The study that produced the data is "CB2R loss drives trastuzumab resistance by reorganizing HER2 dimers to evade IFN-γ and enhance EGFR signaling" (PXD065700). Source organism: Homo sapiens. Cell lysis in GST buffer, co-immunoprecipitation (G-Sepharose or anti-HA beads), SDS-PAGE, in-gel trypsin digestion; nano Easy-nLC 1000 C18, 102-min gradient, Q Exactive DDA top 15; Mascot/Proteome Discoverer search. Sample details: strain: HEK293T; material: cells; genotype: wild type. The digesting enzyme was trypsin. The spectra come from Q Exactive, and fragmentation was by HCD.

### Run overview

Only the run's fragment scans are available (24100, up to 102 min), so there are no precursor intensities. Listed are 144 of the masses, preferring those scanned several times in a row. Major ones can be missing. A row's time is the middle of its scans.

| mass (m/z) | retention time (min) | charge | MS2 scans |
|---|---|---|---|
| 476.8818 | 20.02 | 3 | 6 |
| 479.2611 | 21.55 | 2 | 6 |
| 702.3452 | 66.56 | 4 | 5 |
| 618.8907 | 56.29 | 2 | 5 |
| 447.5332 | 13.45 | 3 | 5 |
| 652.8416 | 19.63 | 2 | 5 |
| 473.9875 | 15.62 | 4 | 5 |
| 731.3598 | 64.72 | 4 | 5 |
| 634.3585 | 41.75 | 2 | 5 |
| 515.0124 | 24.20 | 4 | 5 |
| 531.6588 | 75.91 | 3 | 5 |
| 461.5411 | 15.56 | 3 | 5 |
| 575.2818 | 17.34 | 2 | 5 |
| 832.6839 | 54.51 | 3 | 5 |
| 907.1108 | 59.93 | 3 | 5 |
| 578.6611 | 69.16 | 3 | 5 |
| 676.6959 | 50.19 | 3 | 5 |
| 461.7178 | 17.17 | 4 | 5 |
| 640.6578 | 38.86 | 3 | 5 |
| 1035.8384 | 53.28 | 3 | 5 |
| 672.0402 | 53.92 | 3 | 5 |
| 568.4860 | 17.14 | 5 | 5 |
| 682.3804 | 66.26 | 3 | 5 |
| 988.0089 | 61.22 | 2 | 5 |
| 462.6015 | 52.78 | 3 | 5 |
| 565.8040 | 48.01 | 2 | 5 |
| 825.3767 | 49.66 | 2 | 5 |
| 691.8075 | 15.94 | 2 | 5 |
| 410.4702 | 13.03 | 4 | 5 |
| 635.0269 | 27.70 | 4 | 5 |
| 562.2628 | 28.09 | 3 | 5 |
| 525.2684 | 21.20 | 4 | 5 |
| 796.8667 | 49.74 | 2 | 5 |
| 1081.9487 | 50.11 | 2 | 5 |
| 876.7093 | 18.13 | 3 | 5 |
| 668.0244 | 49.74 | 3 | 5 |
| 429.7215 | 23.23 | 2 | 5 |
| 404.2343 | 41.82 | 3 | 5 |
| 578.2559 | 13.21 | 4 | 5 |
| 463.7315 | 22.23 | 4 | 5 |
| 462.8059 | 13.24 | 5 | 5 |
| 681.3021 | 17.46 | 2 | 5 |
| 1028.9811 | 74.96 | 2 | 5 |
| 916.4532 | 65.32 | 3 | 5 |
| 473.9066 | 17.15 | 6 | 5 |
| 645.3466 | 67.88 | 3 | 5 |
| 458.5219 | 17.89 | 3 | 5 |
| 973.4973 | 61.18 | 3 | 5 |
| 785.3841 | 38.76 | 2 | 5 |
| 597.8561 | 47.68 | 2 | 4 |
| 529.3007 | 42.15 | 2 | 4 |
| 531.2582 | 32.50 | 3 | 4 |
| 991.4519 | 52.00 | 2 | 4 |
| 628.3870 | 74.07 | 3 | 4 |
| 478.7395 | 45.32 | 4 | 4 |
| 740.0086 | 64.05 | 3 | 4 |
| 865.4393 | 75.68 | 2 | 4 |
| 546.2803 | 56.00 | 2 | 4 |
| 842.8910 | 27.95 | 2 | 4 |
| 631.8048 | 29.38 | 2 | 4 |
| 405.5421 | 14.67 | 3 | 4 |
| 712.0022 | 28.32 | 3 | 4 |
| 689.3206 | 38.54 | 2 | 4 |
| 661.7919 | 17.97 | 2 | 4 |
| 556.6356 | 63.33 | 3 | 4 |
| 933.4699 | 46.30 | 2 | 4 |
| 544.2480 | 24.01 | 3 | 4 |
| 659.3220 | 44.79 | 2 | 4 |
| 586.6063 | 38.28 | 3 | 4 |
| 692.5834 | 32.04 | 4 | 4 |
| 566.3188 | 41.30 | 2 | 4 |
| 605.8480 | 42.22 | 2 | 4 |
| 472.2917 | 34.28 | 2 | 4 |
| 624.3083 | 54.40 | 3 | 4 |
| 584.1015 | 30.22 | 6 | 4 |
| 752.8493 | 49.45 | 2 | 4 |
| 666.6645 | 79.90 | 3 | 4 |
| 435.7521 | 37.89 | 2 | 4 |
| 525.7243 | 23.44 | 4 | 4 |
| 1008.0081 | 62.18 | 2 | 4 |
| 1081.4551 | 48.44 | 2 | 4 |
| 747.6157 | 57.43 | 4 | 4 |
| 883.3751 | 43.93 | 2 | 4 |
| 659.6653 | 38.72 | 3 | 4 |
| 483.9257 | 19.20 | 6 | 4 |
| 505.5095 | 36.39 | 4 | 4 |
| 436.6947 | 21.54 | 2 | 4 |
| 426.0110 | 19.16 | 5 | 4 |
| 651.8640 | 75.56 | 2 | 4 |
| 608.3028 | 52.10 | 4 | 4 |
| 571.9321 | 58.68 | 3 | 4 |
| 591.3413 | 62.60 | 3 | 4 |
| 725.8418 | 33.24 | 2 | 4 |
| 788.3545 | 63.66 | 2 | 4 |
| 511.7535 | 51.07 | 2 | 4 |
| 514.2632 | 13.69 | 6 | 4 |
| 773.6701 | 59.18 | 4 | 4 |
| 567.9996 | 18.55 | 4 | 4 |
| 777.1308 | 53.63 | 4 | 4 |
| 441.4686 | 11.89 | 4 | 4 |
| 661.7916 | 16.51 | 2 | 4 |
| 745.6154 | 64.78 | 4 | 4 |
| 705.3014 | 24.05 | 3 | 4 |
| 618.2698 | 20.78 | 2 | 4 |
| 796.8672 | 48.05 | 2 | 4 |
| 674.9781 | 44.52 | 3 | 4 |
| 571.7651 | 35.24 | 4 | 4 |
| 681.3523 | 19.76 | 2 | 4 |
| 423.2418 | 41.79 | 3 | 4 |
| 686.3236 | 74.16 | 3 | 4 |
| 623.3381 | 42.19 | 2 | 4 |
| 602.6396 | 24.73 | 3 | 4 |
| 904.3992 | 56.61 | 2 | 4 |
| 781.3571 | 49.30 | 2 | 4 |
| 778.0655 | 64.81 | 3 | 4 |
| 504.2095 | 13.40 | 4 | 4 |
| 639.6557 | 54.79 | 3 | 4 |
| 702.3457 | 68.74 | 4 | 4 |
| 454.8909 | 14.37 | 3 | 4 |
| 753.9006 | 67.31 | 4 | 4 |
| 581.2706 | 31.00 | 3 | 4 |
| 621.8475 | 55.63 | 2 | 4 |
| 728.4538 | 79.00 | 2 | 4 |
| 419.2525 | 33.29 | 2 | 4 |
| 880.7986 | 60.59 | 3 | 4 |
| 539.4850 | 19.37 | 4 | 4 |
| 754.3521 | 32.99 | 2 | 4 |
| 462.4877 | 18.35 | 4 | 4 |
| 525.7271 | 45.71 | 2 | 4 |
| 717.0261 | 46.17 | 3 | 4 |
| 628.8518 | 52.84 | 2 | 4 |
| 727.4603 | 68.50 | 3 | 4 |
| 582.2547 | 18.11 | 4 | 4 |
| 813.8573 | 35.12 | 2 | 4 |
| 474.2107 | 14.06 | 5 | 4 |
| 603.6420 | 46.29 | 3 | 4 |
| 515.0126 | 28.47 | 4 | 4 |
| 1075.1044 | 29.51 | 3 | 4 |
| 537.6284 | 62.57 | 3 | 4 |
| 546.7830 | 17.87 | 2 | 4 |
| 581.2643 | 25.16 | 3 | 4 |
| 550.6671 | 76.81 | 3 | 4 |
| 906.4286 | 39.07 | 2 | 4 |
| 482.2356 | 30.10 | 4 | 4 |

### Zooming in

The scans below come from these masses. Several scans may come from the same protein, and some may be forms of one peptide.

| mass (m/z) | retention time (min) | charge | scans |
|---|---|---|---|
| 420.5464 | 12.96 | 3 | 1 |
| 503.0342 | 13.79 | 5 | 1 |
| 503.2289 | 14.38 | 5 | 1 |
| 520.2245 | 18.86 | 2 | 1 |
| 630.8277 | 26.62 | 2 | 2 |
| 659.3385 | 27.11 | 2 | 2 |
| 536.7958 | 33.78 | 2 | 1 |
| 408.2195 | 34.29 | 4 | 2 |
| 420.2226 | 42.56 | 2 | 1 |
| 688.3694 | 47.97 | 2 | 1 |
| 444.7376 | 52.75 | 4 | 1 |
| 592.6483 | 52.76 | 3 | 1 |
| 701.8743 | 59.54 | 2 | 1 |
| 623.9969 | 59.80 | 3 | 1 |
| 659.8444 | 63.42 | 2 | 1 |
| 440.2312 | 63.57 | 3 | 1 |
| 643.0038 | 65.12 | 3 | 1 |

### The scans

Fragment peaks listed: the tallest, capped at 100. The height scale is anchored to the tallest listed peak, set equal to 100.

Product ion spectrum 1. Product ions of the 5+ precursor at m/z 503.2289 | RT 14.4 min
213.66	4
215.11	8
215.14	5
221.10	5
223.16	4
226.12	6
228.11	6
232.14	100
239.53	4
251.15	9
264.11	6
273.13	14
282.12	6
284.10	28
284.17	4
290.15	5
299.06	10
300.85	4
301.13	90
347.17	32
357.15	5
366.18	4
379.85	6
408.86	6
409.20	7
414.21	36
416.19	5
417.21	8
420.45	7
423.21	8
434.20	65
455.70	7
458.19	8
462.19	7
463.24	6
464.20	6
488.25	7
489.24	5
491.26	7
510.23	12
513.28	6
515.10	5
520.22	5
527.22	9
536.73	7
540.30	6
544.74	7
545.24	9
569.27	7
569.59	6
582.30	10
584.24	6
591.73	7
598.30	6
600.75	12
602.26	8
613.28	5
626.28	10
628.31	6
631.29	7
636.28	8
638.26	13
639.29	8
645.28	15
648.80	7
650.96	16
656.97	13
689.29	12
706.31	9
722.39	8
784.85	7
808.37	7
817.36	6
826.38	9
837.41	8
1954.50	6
Assigned peaks:
m/z 232.14: y2 +GR
m/z 347.17: y3 +N[Deamidated]
m/z 434.20: y4 +S
m/z 706.31: y7 +SGQ
m/z 544.74: y11 2+
m/z 301.13: b2 +YH
m/z 414.21: b3 +L
m/z 513.28: b4 +V
m/z 628.31: b5 +D
m/z 569.27: b9 2+
m/z 379.85: b9 3+
m/z 408.86: b10 3+ +S
m/z 784.85: b14 2+
m/z 650.96: b18 3+
m/z 215.11: y2-NH3
m/z 416.19: y4-H2O
m/z 545.24: y5-NH3
m/z 602.26: y6-NH3
m/z 600.75: y12-NH3 2+
m/z 273.13: a2
m/z 223.16: int(HL-CO)
m/z 251.15: int(HL)
m/z 264.11: int(GSH-H2O)
m/z 282.12: int(GSH)
m/z 510.23: int(DKEH)
Top candidate: YHLVDKEHDSAEGSHTSGQSN[Deamidated]GR
Confidence: 0.99

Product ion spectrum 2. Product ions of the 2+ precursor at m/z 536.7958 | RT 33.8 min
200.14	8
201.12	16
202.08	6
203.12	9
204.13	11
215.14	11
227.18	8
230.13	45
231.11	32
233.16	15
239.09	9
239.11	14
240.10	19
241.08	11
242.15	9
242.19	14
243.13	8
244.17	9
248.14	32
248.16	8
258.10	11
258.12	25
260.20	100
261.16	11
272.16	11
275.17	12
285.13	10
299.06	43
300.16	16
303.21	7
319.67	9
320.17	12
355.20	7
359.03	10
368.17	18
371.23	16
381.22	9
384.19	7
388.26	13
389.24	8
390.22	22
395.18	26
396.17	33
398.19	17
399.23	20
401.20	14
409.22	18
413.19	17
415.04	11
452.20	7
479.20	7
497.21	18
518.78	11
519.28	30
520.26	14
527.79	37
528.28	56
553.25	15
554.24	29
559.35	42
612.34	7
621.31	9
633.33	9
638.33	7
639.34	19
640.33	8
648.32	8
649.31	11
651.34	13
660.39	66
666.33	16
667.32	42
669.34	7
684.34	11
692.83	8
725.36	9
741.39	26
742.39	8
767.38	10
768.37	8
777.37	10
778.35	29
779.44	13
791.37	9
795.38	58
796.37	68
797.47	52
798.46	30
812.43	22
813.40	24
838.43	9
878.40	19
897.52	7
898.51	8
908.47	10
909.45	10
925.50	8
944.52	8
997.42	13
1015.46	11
Assigned peaks:
m/z 260.20: y2 +IK
m/z 389.24: y3 +E
m/z 559.35: y5 +GI
m/z 660.39: y6 +T
m/z 399.23: y7 2+ +H
m/z 944.52: y8 +F
m/z 413.19: b3 +QFH
m/z 684.34: b6 +TGI
m/z 813.40: b7 +E
m/z 242.19: y2-H2O
m/z 371.23: y3-H2O
m/z 779.44: y7-H2O
m/z 390.22: y7-H2O 2+
m/z 258.12: b2-H2O
m/z 395.18: b3-H2O
m/z 396.17: b3-NH3
m/z 497.21: b4-NH3
m/z 553.25: b5-H2O
m/z 554.24: b5-NH3
m/z 666.33: b6-H2O
m/z 667.32: b6-NH3
m/z 795.38: b7-H2O
m/z 796.37: b7-NH3
m/z 398.19: b7-H2O 2+
m/z 908.47: b8-H2O
m/z 909.45: b8-NH3
m/z 248.14: a2
m/z 527.79: prec-H2O 2+
m/z 528.28: prec-NH3 2+
m/z 215.14: int(IE-CO)
m/z 239.11: int(HT)
m/z 243.13: int(IE)
m/z 272.16: int(TGI)
m/z 285.13: int(FH)
m/z 300.16: int(GIE)
m/z 401.20: int(TGIE)
Top candidate: QFHTGIEIK
Confidence: 0.99

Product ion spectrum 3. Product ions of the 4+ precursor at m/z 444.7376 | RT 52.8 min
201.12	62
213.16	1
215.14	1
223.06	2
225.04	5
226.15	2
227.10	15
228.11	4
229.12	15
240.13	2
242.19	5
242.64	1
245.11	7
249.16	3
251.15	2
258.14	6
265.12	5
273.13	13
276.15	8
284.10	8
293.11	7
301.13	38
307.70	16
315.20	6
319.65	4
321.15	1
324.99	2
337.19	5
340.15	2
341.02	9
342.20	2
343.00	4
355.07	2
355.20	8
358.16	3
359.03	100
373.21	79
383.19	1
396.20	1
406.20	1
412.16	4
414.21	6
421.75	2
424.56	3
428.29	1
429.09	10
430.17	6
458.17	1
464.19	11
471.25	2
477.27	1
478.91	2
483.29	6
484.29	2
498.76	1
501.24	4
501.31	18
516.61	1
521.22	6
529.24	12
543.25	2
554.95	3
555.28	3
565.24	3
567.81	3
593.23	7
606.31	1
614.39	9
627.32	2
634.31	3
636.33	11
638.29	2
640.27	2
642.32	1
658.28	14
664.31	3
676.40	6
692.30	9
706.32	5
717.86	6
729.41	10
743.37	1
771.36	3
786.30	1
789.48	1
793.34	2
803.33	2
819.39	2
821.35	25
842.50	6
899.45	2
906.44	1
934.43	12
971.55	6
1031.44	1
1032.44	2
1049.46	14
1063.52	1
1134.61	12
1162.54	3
Assigned peaks:
m/z 276.15: y2 +EK
m/z 373.21: y3 +P
m/z 501.31: y4 +K
m/z 251.15: y4 2+
m/z 614.39: y5 +I
m/z 307.70: y5 2+
m/z 729.41: y6 +D
m/z 842.50: y7 +L
m/z 421.75: y7 2+
m/z 971.55: y8 +E
m/z 1134.61: y9 +Y
m/z 567.81: y9 2+
m/z 636.33: y10 2+ +H
m/z 424.56: y10 3+
m/z 717.86: y11 2+ +Y
m/z 478.91: y11 3+
m/z 516.61: y12 3+ +I
m/z 554.95: y13 3+ +D
m/z 229.12: b2 +ID
m/z 342.20: b3 +I
m/z 642.32: b5 +YH
m/z 934.43: b7 +YE
m/z 1162.54: b9 +LD
m/z 258.14: y2-H2O
m/z 355.20: y3-H2O
m/z 483.29: y4-H2O
m/z 242.64: y4-NH3 2+
m/z 477.27: y8-H2O 2+
m/z 627.32: y10-H2O 2+
m/z 201.12: a2
m/z 906.44: a7
m/z 226.15: int(KP)
m/z 227.10: int(PE)
m/z 242.19: int(IK)
m/z 265.12: int(YE-CO)
m/z 273.13: int(YH-CO)
m/z 293.11: int(YE)
m/z 301.13: int(YH)
m/z 340.15: int(ELD-H2O)
m/z 358.16: int(ELD)
m/z 406.20: int(YEL)
m/z 412.16: int(HYE-H2O)
m/z 414.21: int(IYH)
m/z 430.17: int(HYE)
m/z 464.19: int(YHY)
m/z 471.25: int(ELDI)
m/z 521.22: int(YELD)
m/z 529.24: int(DIYH)
m/z 543.25: int(HYEL)
m/z 593.23: int(YHYE)
m/z 555.28: y13 3+ iso1
Top candidate: IDIYHYELDIKPEK
Confidence: 0.99

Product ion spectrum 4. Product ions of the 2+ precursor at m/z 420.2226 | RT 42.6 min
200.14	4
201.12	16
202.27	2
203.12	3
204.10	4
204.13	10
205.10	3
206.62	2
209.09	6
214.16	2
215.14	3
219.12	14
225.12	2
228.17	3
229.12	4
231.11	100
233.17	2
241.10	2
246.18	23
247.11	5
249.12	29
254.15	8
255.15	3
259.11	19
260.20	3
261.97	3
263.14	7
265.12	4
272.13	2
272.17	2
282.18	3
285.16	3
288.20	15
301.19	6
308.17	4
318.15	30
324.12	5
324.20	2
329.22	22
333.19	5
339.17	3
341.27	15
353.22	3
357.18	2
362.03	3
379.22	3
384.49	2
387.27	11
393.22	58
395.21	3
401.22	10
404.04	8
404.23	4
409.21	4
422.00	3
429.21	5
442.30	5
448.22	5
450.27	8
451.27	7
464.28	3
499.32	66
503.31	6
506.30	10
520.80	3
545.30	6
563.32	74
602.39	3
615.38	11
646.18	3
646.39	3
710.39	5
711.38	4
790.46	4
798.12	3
Assigned peaks:
m/z 246.18: y2 +VK
m/z 393.22: y3 +M[Oxidation]
m/z 506.30: y4 +I
m/z 563.32: y5 +G
m/z 710.39: y6 +F
m/z 228.17: y2-H2O
m/z 329.22: y3-CH4SO
m/z 442.30: y4-CH4SO
m/z 499.32: y5-CH4SO
m/z 646.39: y6-CH4SO
m/z 259.11: b2-H2O
m/z 429.21: b4-H2O
m/z 249.12: a2
m/z 318.15: int(GIM[Oxidation])
Top candidate: EFGIM[Oxidation]VK
Confidence: 0.99

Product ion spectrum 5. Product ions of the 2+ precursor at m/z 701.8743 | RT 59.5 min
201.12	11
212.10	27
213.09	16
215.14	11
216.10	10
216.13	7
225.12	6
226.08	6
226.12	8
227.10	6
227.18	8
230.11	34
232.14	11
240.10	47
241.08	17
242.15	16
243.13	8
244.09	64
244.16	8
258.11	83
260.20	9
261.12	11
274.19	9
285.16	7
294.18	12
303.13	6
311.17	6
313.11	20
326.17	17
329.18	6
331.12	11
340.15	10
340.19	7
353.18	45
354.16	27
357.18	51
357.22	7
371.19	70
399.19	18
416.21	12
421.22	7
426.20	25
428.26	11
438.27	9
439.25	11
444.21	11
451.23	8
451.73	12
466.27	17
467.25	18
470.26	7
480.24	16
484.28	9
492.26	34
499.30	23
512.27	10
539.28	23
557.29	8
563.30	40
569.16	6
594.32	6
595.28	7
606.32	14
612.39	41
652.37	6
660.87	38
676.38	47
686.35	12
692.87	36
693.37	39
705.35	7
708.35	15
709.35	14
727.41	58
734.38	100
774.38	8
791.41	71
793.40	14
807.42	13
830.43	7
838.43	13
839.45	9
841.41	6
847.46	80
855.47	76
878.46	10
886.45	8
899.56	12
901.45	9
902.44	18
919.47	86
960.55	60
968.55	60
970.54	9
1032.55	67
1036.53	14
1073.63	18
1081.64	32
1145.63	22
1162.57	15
Assigned peaks:
m/z 274.19: y2 +VR
m/z 421.22: y3 +M[Oxidation]
m/z 492.26: y4 +A
m/z 563.30: y5 +A
m/z 676.38: y6 +L
m/z 791.41: y7 +D
m/z 919.47: y8 +Q
m/z 1032.55: y9 +I
m/z 1145.63: y10 +I
m/z 258.11: b2 +QE
m/z 371.19: b3 +I
m/z 484.28: b4 +I
m/z 428.26: y4-CH4SO
m/z 499.30: y5-CH4SO
m/z 612.39: y6-CH4SO
m/z 727.41: y7-CH4SO
m/z 774.38: y7-NH3
m/z 855.47: y8-CH4SO
m/z 901.45: y8-H2O
m/z 902.44: y8-NH3
m/z 451.23: y8-H2O 2+
m/z 968.55: y9-CH4SO
m/z 1081.64: y10-CH4SO
m/z 240.10: b2-H2O
m/z 241.08: b2-NH3
m/z 353.18: b3-H2O
m/z 354.16: b3-NH3
m/z 466.27: b4-H2O
m/z 467.25: b4-NH3
m/z 594.32: b5-H2O
m/z 709.35: b6-H2O
m/z 230.11: a2
m/z 692.87: prec-H2O 2+
m/z 215.14: int(EI-CO)
m/z 216.10: int(QD-CO)
m/z 225.12: int(EI-H2O)
m/z 227.18: int(II)
m/z 242.15: int(IQ)
m/z 243.13: int(EI)
m/z 244.09: int(QD)
m/z 357.18: int(IQD)
m/z 470.26: int(IIQD)
m/z 693.37: prec-H2O 2+ iso1
Top candidate: QEIIQDLAAM[Oxidation]VR
Confidence: 0.75
Other candidates: QEIIQDLASMVR (0.25)
Different peptides fit this precursor.

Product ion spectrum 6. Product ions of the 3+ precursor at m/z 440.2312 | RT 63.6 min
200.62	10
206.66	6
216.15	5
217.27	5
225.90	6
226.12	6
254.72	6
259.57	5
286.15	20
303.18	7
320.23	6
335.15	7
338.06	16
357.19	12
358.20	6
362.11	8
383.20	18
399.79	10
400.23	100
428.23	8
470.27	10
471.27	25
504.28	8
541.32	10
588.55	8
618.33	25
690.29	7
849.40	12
Assigned peaks:
m/z 303.18: y2 +QR
m/z 400.23: y3 +P
m/z 200.62: y3 2+
m/z 471.27: y4 +A
m/z 618.33: y5 +F
m/z 849.40: y7 +AC[Carbamidomethyl]
m/z 286.15: b2 +VW
m/z 357.19: b3 +A
m/z 470.27: b4 +I
m/z 541.32: b5 +A
m/z 383.20: y3-NH3
m/z 226.12: int(PQ)
Top candidate: VWAIAC[Carbamidomethyl]FAPQR
Confidence: 0.99

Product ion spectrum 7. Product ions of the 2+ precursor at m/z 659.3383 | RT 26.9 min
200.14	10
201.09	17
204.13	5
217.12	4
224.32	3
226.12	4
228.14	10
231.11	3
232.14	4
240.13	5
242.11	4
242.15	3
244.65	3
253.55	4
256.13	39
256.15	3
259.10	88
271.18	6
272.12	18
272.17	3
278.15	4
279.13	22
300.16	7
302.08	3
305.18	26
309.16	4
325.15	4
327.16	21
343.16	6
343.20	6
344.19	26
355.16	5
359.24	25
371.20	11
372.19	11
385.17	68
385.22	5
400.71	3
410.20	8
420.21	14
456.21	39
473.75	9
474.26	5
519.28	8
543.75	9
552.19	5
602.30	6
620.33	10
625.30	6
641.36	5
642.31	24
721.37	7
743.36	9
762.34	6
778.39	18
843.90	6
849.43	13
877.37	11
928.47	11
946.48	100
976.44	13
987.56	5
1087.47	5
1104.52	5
Assigned peaks: nothing assigned
Top candidate: unknown

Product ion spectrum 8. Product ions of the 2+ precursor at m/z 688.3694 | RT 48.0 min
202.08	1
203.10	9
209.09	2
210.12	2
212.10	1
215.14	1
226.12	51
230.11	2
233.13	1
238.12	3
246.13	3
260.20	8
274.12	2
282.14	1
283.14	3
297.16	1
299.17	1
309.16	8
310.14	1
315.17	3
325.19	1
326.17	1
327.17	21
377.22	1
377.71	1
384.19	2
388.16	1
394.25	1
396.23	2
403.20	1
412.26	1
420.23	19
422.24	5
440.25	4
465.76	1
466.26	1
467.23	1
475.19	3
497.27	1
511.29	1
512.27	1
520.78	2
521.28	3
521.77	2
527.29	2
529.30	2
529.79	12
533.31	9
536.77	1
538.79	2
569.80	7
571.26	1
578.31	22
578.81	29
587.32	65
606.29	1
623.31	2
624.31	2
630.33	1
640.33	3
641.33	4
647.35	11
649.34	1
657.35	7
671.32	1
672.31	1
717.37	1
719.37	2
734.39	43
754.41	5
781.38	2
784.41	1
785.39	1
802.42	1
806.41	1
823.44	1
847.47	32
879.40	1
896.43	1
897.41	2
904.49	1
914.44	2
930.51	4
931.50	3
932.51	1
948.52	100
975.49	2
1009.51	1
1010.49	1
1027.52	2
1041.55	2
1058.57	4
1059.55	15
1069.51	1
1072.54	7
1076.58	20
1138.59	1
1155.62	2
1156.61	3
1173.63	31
Assigned peaks:
m/z 260.20: y2 +LK
m/z 420.23: y3 +C[Carbamidomethyl]
m/z 533.31: y4 +L
m/z 647.35: y5 +N
m/z 734.39: y6 +S
m/z 847.47: y7 +L
m/z 948.52: y8 +T
m/z 1076.58: y9 +Q
m/z 538.79: y9 2+
m/z 1173.63: y10 +P
m/z 587.32: y10 2+
m/z 203.10: b2 +TT
m/z 403.20: y3-NH3
m/z 630.33: y5-NH3
m/z 717.37: y6-NH3
m/z 930.51: y8-H2O
m/z 931.50: y8-NH3
m/z 465.76: y8-H2O 2+
m/z 1058.57: y9-H2O
m/z 1059.55: y9-NH3
m/z 529.79: y9-H2O 2+
m/z 1155.62: y10-H2O
m/z 578.31: y10-H2O 2+
m/z 578.81: y10-NH3 2+
m/z 282.14: b3-H2O
m/z 202.08: int(SN)
m/z 212.10: int(QT-H2O)
m/z 215.14: int(TL)
m/z 226.12: int(PQ)
m/z 230.11: int(QT)
m/z 246.13: int(LC[Carbamidomethyl]-CO)
m/z 274.12: int(LC[Carbamidomethyl])
m/z 297.16: int(LSN-H2O)
m/z 309.16: int(TPQ-H2O)
m/z 315.17: int(LSN)
m/z 327.17: int(TPQ)
m/z 388.16: int(NLC[Carbamidomethyl])
m/z 440.25: int(PQTL)
m/z 475.19: int(SNLC[Carbamidomethyl])
m/z 641.33: int(PQTLSN)
m/z 466.26: y8-H2O 2+ iso1
m/z 1156.61: y10-H2O iso1
Top candidate: TTPQTLSNLC[Carbamidomethyl]LK
Confidence: 0.99

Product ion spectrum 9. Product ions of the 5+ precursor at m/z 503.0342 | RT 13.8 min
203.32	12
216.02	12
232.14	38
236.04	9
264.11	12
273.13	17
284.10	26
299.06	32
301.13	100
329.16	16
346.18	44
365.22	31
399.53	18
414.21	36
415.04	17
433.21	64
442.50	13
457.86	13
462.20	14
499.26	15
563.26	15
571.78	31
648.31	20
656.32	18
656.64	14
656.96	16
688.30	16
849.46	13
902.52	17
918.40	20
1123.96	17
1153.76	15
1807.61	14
Compared with scan 1, this peptide measures about 0.97 Da lighter. Recurring here: that scan's b2, b3 and y2. Moved by the same mass: scan 1's y4 to 433.21.
Assigned peaks:
m/z 232.14: y2 +GR
m/z 346.18: y3 +N
m/z 433.21: y4 +S
m/z 301.13: b2 +YH
m/z 414.21: b3 +L
m/z 648.31: b11 2+
m/z 688.30: y7-NH3
m/z 273.13: a2
Top candidate: YHLVDKEHDSAEGSHTSGQSNGR
Confidence: 0.90

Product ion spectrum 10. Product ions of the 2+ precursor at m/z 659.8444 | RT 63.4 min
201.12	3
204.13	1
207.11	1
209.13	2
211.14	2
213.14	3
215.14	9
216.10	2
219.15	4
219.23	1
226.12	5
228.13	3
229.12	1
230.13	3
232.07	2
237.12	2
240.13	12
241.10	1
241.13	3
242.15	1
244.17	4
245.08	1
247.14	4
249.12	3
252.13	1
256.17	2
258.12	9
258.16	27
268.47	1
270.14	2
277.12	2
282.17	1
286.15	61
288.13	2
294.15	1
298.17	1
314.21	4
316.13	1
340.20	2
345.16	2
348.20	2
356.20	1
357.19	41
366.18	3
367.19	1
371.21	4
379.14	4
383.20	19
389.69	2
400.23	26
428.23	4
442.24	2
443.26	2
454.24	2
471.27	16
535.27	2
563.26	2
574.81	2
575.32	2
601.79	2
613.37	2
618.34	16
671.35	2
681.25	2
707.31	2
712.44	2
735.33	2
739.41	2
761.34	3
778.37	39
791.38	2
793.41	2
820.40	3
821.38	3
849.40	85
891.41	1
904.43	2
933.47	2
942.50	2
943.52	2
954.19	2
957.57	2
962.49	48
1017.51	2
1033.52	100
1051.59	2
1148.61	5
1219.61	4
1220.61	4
Same neutral mass as scan 6, in a different charge state and at about the same time. Shared peaks include that scan's b2, b3, y3, y4, y5 and y7.
Assigned peaks:
m/z 400.23: y3 +PQR
m/z 471.27: y4 +A
m/z 618.34: y5 +F
m/z 778.37: y6 +C[Carbamidomethyl]
m/z 389.69: y6 2+
m/z 849.40: y7 +A
m/z 962.49: y8 +I
m/z 1033.52: y9 +A
m/z 1219.61: y10 +W
m/z 286.15: b2 +VW
m/z 357.19: b3 +A
m/z 383.20: y3-NH3
m/z 454.24: y4-NH3
m/z 761.34: y6-NH3
m/z 601.79: y10-NH3 2+
m/z 258.16: a2
m/z 226.12: int(PQ)
m/z 230.13: int(WA-CO)
m/z 232.07: int(AC[Carbamidomethyl])
m/z 256.17: int(AIA)
m/z 258.12: int(WA)
m/z 371.21: int(WAI)
m/z 379.14: int(AC[Carbamidomethyl]F)
m/z 1220.61: y10 iso1
Top candidate: VWAIAC[Carbamidomethyl]FAPQR
Confidence: 0.99

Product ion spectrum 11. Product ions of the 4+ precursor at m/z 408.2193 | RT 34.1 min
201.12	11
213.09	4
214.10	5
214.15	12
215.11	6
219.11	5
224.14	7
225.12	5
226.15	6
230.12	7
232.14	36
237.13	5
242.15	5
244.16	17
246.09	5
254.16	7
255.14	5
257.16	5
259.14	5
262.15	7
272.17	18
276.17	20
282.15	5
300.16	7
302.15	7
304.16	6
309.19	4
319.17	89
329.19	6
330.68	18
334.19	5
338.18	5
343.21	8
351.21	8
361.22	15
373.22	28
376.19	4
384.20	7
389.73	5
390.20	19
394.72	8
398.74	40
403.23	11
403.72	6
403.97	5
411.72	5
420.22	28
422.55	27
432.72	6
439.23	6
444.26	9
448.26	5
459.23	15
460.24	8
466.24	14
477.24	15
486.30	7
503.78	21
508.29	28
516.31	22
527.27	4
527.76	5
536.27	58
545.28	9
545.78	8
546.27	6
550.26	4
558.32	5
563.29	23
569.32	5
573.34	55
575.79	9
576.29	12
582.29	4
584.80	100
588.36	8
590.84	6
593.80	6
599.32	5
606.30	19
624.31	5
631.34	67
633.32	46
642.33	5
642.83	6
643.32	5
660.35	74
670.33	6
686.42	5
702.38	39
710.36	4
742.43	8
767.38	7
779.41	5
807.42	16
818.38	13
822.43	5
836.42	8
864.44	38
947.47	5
Assigned peaks:
m/z 232.14: y2 +GR
m/z 319.17: y3 +S
m/z 420.22: y4 +T
m/z 477.24: y5 +G
m/z 624.31: y6 +F
m/z 545.28: y10 2+
m/z 593.80: y11 2+ +P
m/z 642.33: y12 2+ +P
m/z 219.11: b2 +AF
m/z 444.26: b4 +KP
m/z 503.78: b9 2+
m/z 215.11: y2-NH3
m/z 302.15: y3-NH3
m/z 459.23: y5-H2O
m/z 230.12: y5-H2O 2+
m/z 606.30: y6-H2O
m/z 818.38: y8-H2O
m/z 536.27: y10-H2O 2+
m/z 584.80: y11-H2O 2+
m/z 633.32: y12-H2O 2+
m/z 329.19: b3-H2O
m/z 403.72: prec-H2O 4+
m/z 403.97: prec-NH3 4+
m/z 351.21: int(PPR)
m/z 448.26: int(PPPR)
m/z 466.24: int(PRPD)
m/z 563.29: int(PPRPD)
m/z 660.35: int(PPPRPD)
m/z 670.33: int(PRPDFG)
m/z 710.36: int(PPRPDF)
m/z 642.83: y12 2+ iso1
Top candidate: AFKPPPRPDFGTSGR
Confidence: 0.99

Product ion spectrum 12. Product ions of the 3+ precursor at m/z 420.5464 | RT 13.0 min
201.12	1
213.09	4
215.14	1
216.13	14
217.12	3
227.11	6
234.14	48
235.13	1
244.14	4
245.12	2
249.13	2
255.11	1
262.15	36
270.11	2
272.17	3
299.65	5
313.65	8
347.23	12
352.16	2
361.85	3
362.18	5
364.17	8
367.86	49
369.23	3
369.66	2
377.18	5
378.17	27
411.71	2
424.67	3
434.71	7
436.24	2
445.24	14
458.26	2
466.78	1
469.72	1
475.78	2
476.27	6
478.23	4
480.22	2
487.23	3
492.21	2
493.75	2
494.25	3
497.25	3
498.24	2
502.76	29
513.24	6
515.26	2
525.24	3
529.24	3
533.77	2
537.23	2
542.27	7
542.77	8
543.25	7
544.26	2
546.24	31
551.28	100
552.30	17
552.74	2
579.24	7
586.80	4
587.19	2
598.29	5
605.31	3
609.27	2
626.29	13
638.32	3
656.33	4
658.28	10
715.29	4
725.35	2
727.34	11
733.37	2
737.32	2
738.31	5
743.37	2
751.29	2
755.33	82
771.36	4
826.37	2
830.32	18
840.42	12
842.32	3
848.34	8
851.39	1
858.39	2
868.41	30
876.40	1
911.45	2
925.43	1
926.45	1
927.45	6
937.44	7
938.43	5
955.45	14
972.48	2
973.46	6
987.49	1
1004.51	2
Assigned peaks:
m/z 234.14: y2 +SK
m/z 347.23: y3 +I
m/z 476.27: y4 +E
m/z 605.31: y5 +E
m/z 733.37: y6 +Q
m/z 445.24: y7 2+ +R
m/z 1004.51: y8 +D
m/z 502.76: y8 2+
m/z 551.28: y9 2+ +P
m/z 367.86: y9 3+
m/z 586.80: y10 2+ +A
m/z 216.13: y2-H2O
m/z 217.12: y2-NH3
m/z 458.26: y4-H2O
m/z 436.24: y7-H2O 2+
m/z 493.75: y8-H2O 2+
m/z 494.25: y8-NH3 2+
m/z 542.27: y9-H2O 2+
m/z 542.77: y9-NH3 2+
m/z 529.24: int(DRQE)
m/z 543.25: int(RQEE)
m/z 626.29: int(PDRQE)
m/z 755.33: int(PDRQEE)
Top candidate: SAPDRQEEISK
Confidence: 0.99

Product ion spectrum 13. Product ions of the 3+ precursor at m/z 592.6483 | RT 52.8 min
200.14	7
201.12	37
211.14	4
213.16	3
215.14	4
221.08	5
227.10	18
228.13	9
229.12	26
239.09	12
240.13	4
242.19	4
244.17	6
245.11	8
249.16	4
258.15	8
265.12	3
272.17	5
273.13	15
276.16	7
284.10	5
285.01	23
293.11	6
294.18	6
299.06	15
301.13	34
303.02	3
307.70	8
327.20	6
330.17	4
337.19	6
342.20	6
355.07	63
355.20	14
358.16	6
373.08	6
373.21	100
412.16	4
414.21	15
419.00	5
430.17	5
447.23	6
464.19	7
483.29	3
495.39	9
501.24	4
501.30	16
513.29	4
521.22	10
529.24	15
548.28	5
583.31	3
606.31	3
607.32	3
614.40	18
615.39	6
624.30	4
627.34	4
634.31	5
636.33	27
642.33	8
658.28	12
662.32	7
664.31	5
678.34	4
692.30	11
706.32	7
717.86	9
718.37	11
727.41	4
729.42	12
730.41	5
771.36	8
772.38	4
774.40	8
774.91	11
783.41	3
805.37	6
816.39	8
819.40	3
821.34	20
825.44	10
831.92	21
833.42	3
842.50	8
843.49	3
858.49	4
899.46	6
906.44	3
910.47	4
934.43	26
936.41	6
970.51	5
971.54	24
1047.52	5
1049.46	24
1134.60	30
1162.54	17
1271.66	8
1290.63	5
Same neutral mass as scan 3, at another charge and at about the same time. Recurring here: scan 3's y3, y4, y5 2+, y7, y8, y9, y10 2+ and y11 2+.
Assigned peaks:
m/z 276.16: y2 +EK
m/z 373.21: y3 +P
m/z 501.30: y4 +K
m/z 307.70: y5 2+ +I
m/z 842.50: y7 +LD
m/z 971.54: y8 +E
m/z 1134.60: y9 +Y
m/z 1271.66: y10 +H
m/z 636.33: y10 2+
m/z 717.86: y11 2+ +Y
m/z 831.92: y13 2+ +DI
m/z 229.12: b2 +ID
m/z 342.20: b3 +I
m/z 642.33: b5 +YH
m/z 934.43: b7 +YE
m/z 1047.52: b8 +L
m/z 1162.54: b9 +D
m/z 258.15: y2-H2O
m/z 355.20: y3-H2O
m/z 483.29: y4-H2O
m/z 627.34: y10-H2O 2+
m/z 201.12: a2
m/z 906.44: a7
m/z 227.10: int(PE)
m/z 242.19: int(IK)
m/z 265.12: int(YE-CO)
m/z 273.13: int(YH-CO)
m/z 293.11: int(YE)
m/z 301.13: int(YH)
m/z 358.16: int(ELD)
m/z 412.16: int(HYE-H2O)
m/z 414.21: int(IYH)
m/z 430.17: int(HYE)
m/z 464.19: int(YHY)
m/z 521.22: int(YELD)
m/z 529.24: int(DIYH)
m/z 718.37: y11 2+ iso1
Top candidate: IDIYHYELDIKPEK
Confidence: 0.99

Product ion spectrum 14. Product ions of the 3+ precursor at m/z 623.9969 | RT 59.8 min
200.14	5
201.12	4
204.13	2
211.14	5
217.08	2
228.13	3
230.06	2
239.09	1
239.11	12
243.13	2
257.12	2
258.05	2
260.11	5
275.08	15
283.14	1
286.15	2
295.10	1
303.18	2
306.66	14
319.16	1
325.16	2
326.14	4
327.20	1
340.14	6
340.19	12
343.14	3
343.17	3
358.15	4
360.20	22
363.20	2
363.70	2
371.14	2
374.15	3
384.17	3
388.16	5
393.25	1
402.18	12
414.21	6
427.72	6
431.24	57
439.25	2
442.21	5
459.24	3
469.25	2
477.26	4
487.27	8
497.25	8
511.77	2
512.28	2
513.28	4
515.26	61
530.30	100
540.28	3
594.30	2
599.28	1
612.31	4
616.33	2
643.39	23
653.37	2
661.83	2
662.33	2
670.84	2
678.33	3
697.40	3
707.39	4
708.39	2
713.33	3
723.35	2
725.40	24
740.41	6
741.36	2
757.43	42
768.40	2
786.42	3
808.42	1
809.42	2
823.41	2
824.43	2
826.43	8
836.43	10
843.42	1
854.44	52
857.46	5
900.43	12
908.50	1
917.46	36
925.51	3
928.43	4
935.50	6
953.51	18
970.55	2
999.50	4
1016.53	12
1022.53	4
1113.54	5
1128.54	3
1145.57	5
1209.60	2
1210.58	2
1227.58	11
Assigned peaks:
m/z 303.18: y2 +QR
m/z 360.20: y3 +G
m/z 431.24: y4 +A
m/z 530.30: y5 +V
m/z 643.39: y6 +I
m/z 757.43: y7 +N
m/z 917.46: y8 +C[Carbamidomethyl]
m/z 459.24: y8 2+
m/z 1016.53: y9 +V
m/z 1145.57: y10 +E
m/z 239.11: b2 +HT
m/z 402.18: b3 +Y
m/z 515.26: b4 +L
m/z 612.31: b5 +P
m/z 306.66: b5 2+
m/z 725.40: b6 +L
m/z 363.20: b6 2+
m/z 854.44: b7 +E
m/z 427.72: b7 2+
m/z 953.51: b8 +V
m/z 477.26: b8 2+
m/z 1113.54: b9 +C[Carbamidomethyl]
m/z 1227.58: b10 +N
m/z 670.84: b11 2+ +I
m/z 286.15: y2-NH3
m/z 343.17: y3-NH3
m/z 414.21: y4-NH3
m/z 513.28: y5-NH3
m/z 740.41: y7-NH3
m/z 900.43: y8-NH3
m/z 999.50: y9-NH3
m/z 1128.54: y10-NH3
m/z 384.17: b3-H2O
m/z 497.25: b4-H2O
m/z 594.30: b5-H2O
m/z 836.43: b7-H2O
m/z 935.50: b8-H2O
m/z 661.83: b11-H2O 2+
m/z 697.40: a6
m/z 925.51: a8
m/z 200.14: int(NI-CO)
m/z 211.14: int(LP)
m/z 228.13: int(NI)
m/z 243.13: int(LE)
m/z 257.12: int(AGQ)
m/z 260.11: int(VC[Carbamidomethyl])
m/z 275.08: int(C[Carbamidomethyl]N)
m/z 327.20: int(NIV)
m/z 340.19: int(PLE)
m/z 374.15: int(VC[Carbamidomethyl]N)
m/z 388.16: int(C[Carbamidomethyl]NI)
m/z 439.25: int(PLEV)
m/z 599.28: int(PLEVC[Carbamidomethyl])
m/z 713.33: int(PLEVC[Carbamidomethyl]N)
m/z 662.33: b11-H2O 2+ iso1
Top candidate: HTYLPLEVC[Carbamidomethyl]NIVAGQR
Confidence: 0.99

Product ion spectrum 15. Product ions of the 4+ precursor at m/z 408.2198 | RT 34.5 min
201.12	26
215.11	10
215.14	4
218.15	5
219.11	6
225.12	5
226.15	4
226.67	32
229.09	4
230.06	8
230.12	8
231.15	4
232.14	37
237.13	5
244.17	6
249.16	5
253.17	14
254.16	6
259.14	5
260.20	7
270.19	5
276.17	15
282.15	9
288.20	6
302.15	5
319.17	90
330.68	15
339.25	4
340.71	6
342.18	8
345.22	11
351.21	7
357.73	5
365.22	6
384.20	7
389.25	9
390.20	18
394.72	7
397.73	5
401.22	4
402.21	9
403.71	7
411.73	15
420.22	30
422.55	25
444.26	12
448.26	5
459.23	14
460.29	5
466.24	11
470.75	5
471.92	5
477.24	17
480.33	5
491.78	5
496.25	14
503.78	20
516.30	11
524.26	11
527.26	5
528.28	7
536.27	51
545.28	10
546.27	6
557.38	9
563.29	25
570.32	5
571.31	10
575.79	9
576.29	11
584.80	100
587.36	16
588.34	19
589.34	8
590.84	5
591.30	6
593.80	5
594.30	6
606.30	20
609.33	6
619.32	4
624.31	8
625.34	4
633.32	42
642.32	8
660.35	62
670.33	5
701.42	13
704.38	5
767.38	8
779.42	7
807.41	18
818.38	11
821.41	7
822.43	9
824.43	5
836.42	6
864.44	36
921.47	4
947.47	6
The same precursor as scan 11 and at about the same time. The peaks in common include scan 11's y2, y3, y4, y5, y6, y10 2+, y11 2+ and y12 2+.
Assigned peaks:
m/z 232.14: y2 +GR
m/z 319.17: y3 +S
m/z 420.22: y4 +T
m/z 477.24: y5 +G
m/z 624.31: y6 +F
m/z 545.28: y10 2+
m/z 593.80: y11 2+ +P
m/z 642.32: y12 2+ +P
m/z 219.11: b2 +AF
m/z 444.26: b4 +KP
m/z 397.73: b7 2+ +PPR
m/z 503.78: b9 2+ +PD
m/z 215.11: y2-NH3
m/z 302.15: y3-NH3
m/z 402.21: y4-H2O
m/z 459.23: y5-H2O
m/z 230.12: y5-H2O 2+
m/z 606.30: y6-H2O
m/z 818.38: y8-H2O
m/z 536.27: y10-H2O 2+
m/z 584.80: y11-H2O 2+
m/z 633.32: y12-H2O 2+
m/z 403.71: prec-H2O 4+
m/z 226.15: int(KP)
m/z 276.17: int(FK)
m/z 351.21: int(PPR)
m/z 448.26: int(PPPR)
m/z 466.24: int(PRPD)
m/z 563.29: int(PPRPD)
m/z 660.35: int(PPPRPD)
m/z 670.33: int(PRPDFG)
m/z 594.30: y11 2+ iso1
Top candidate: AFKPPPRPDFGTSGR
Confidence: 0.99

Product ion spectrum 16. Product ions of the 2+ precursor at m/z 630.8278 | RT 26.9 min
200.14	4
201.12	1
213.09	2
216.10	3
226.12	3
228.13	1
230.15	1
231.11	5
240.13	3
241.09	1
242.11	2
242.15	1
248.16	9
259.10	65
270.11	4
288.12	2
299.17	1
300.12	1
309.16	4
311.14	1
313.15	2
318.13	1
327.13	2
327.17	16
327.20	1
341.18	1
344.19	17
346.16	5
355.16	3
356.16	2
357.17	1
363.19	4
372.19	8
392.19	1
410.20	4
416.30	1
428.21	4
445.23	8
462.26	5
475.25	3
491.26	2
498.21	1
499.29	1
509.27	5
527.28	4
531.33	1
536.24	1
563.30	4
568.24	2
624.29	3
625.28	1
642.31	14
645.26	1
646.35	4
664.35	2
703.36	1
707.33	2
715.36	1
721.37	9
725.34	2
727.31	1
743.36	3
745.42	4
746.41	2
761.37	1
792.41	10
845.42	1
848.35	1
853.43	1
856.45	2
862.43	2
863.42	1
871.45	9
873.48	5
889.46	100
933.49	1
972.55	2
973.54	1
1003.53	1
Assigned peaks:
m/z 248.16: y2 +TK
m/z 363.19: y3 +D
m/z 462.26: y4 +V
m/z 563.30: y5 +T
m/z 664.35: y6 +T
m/z 721.37: y7 +G
m/z 792.41: y8 +A
m/z 889.46: y9 +P
m/z 445.23: y9 2+
m/z 259.10: b3 +SGN
m/z 372.19: b4 +I
m/z 230.15: y2-H2O
m/z 346.16: y3-NH3
m/z 703.36: y7-H2O
m/z 871.45: y9-H2O
m/z 241.09: b3-H2O
m/z 355.16: b4-NH3
m/z 231.11: a3
m/z 344.19: a4
m/z 200.14: int(NI-CO)
m/z 201.12: int(TV)
m/z 226.12: int(PAG)
m/z 228.13: int(NI)
m/z 327.17: int(PAGT)
m/z 428.21: int(PAGTT)
m/z 527.28: int(PAGTTV)
Top candidate: SGNIPAGTTVDTK
Confidence: 0.99

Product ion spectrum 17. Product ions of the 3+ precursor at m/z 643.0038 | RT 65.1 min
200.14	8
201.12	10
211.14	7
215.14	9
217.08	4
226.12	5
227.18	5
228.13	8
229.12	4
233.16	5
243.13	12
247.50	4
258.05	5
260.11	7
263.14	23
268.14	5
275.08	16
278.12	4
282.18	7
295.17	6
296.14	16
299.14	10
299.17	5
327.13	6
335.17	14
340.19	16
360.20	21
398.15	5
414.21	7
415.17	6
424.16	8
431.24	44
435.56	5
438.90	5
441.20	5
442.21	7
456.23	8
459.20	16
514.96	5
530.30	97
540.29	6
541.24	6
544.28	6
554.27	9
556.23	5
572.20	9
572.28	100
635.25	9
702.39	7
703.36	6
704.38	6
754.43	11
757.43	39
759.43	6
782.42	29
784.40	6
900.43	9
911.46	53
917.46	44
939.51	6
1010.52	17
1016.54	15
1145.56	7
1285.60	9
Assigned peaks:
m/z 360.20: y3 +GQR
m/z 431.24: y4 +A
m/z 530.30: y5 +V
m/z 757.43: y7 +NI
m/z 917.46: y8 +C[Carbamidomethyl]
m/z 1016.54: y9 +V
m/z 1145.56: y10 +E
m/z 296.14: b2 +H[Carbamidomethyl]T
m/z 459.20: b3 +Y
m/z 572.28: b4 +L
m/z 335.17: b5 2+ +P
m/z 782.42: b6 +L
m/z 911.46: b7 +E
m/z 456.23: b7 2+
m/z 1010.52: b8 +V
m/z 784.40: b13 2+
m/z 414.21: y4-NH3
m/z 900.43: y8-NH3
m/z 278.12: b2-H2O
m/z 554.27: b4-H2O
m/z 268.14: a2
m/z 544.28: a4
m/z 754.43: a6
m/z 200.14: int(NI-CO)
m/z 201.12: int(EV-CO)
m/z 211.14: int(LP)
m/z 215.14: int(LE-CO)
m/z 228.13: int(NI)
m/z 229.12: int(EV)
m/z 243.13: int(LE)
m/z 260.11: int(VC[Carbamidomethyl])
m/z 275.08: int(C[Carbamidomethyl]N)
m/z 340.19: int(PLE)
Top candidate: H[Carbamidomethyl]TYLPLEVC[Carbamidomethyl]NIVAGQR
Confidence: 0.50
Other candidates: [Carbamidomethyl]-HTYLPLEVC[Carbamidomethyl]NIVAGQR (0.20)
The fragments leave the site open.

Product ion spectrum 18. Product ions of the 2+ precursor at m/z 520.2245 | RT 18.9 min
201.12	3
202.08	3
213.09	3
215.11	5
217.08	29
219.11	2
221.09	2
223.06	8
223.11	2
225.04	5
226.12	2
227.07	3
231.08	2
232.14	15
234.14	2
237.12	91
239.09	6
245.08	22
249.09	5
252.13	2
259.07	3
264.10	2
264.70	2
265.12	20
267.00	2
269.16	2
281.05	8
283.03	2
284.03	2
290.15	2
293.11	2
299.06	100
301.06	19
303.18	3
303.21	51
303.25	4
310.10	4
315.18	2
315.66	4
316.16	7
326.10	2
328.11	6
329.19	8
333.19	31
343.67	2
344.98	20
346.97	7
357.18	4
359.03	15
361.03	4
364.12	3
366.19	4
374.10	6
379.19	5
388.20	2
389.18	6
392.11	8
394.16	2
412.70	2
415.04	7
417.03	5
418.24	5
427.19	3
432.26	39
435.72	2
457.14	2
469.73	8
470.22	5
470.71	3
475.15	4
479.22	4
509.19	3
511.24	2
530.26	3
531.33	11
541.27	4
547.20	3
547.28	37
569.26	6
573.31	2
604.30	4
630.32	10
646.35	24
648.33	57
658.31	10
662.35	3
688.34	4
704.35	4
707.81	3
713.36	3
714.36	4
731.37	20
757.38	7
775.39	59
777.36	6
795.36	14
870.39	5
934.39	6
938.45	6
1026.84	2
Assigned peaks:
m/z 232.14: y2 +GR
m/z 333.19: y3 +T
m/z 432.26: y4 +V
m/z 547.28: y5 +D
m/z 648.33: y6 +T
m/z 795.36: y7 +M[Oxidation]
m/z 245.08: b2 +DE
m/z 392.11: b3 +M[Oxidation]
m/z 215.11: y2-NH3
m/z 315.18: y3-H2O
m/z 316.16: y3-NH3
m/z 530.26: y5-NH3
m/z 630.32: y6-H2O
m/z 315.66: y6-H2O 2+
m/z 731.37: y7-CH4SO
m/z 389.18: y7-H2O 2+
m/z 227.07: b2-H2O
m/z 328.11: b3-CH4SO
m/z 374.10: b3-H2O
m/z 475.15: b4-H2O
m/z 217.08: a2
m/z 364.12: a3
Top candidate: DEM[Oxidation]TDVTGR
Confidence: 0.99
Probable second peptide in the scan: TYEDIDKR (2+, m/z 520.26): b2 265.12, y2 303.21, y3 418.24, b4 509.19, y4 531.33, y5 646.35, y6 775.39, y7 938.45

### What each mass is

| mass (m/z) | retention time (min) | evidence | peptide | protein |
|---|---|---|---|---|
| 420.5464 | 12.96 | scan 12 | SAPDRQEEISK | AGO2 |
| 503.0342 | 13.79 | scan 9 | YHLVDKEHDSAEGSHTSGQSNGR | AGO2 |
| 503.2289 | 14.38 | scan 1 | YHLVDKEHDSAEGSHTSGQSN[Deamidated]GR | AGO2 |
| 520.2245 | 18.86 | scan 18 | DEM[Oxidation]TDVTGR | AGO2 |
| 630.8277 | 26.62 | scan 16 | SGNIPAGTTVDTK | AGO2 |
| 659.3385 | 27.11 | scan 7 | no label | - |
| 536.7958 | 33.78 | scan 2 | QFHTGIEIK | AGO2 |
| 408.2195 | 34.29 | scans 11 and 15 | AFKPPPRPDFGTSGR | AGO2 |
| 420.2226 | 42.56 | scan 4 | EFGIM[Oxidation]VK | AGO2 |
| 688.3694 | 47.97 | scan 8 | TTPQTLSNLC[Carbamidomethyl]LK | AGO2 |
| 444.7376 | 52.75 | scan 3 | IDIYHYELDIKPEK | AGO2 |
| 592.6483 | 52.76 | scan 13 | IDIYHYELDIKPEK | AGO2 |
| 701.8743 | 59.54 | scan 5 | QEIIQDLAAM[Oxidation]VR (uncertain) | AGO2, if the peptide is right |
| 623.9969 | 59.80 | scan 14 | HTYLPLEVC[Carbamidomethyl]NIVAGQR | AGO2 (or a close relative) |
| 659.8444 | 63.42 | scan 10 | VWAIAC[Carbamidomethyl]FAPQR | AGO2 |
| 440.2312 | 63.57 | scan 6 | VWAIAC[Carbamidomethyl]FAPQR | AGO2 |
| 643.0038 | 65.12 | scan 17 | H[Carbamidomethyl]TYLPLEVC[Carbamidomethyl]NIVAGQR (only a guess) | AGO2 (or a close relative), if the peptide is right |

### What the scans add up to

- Scans 1, 2, 3, 4, 6, 8, 9, 10, 11, 12, 13, 14, 15, 16 and 18: 11 peptides of Protein argonaute-2 (AGO2, Q9UKV8). These scans cover residues 22-36, 52-65, 336-351, 371-381, 396-411, 441-460, 555-566, 727-739 and 815-837 of its 859 residues. 1 of the peptides could also come from a close relative. Scans 5 and 17 may belong here too.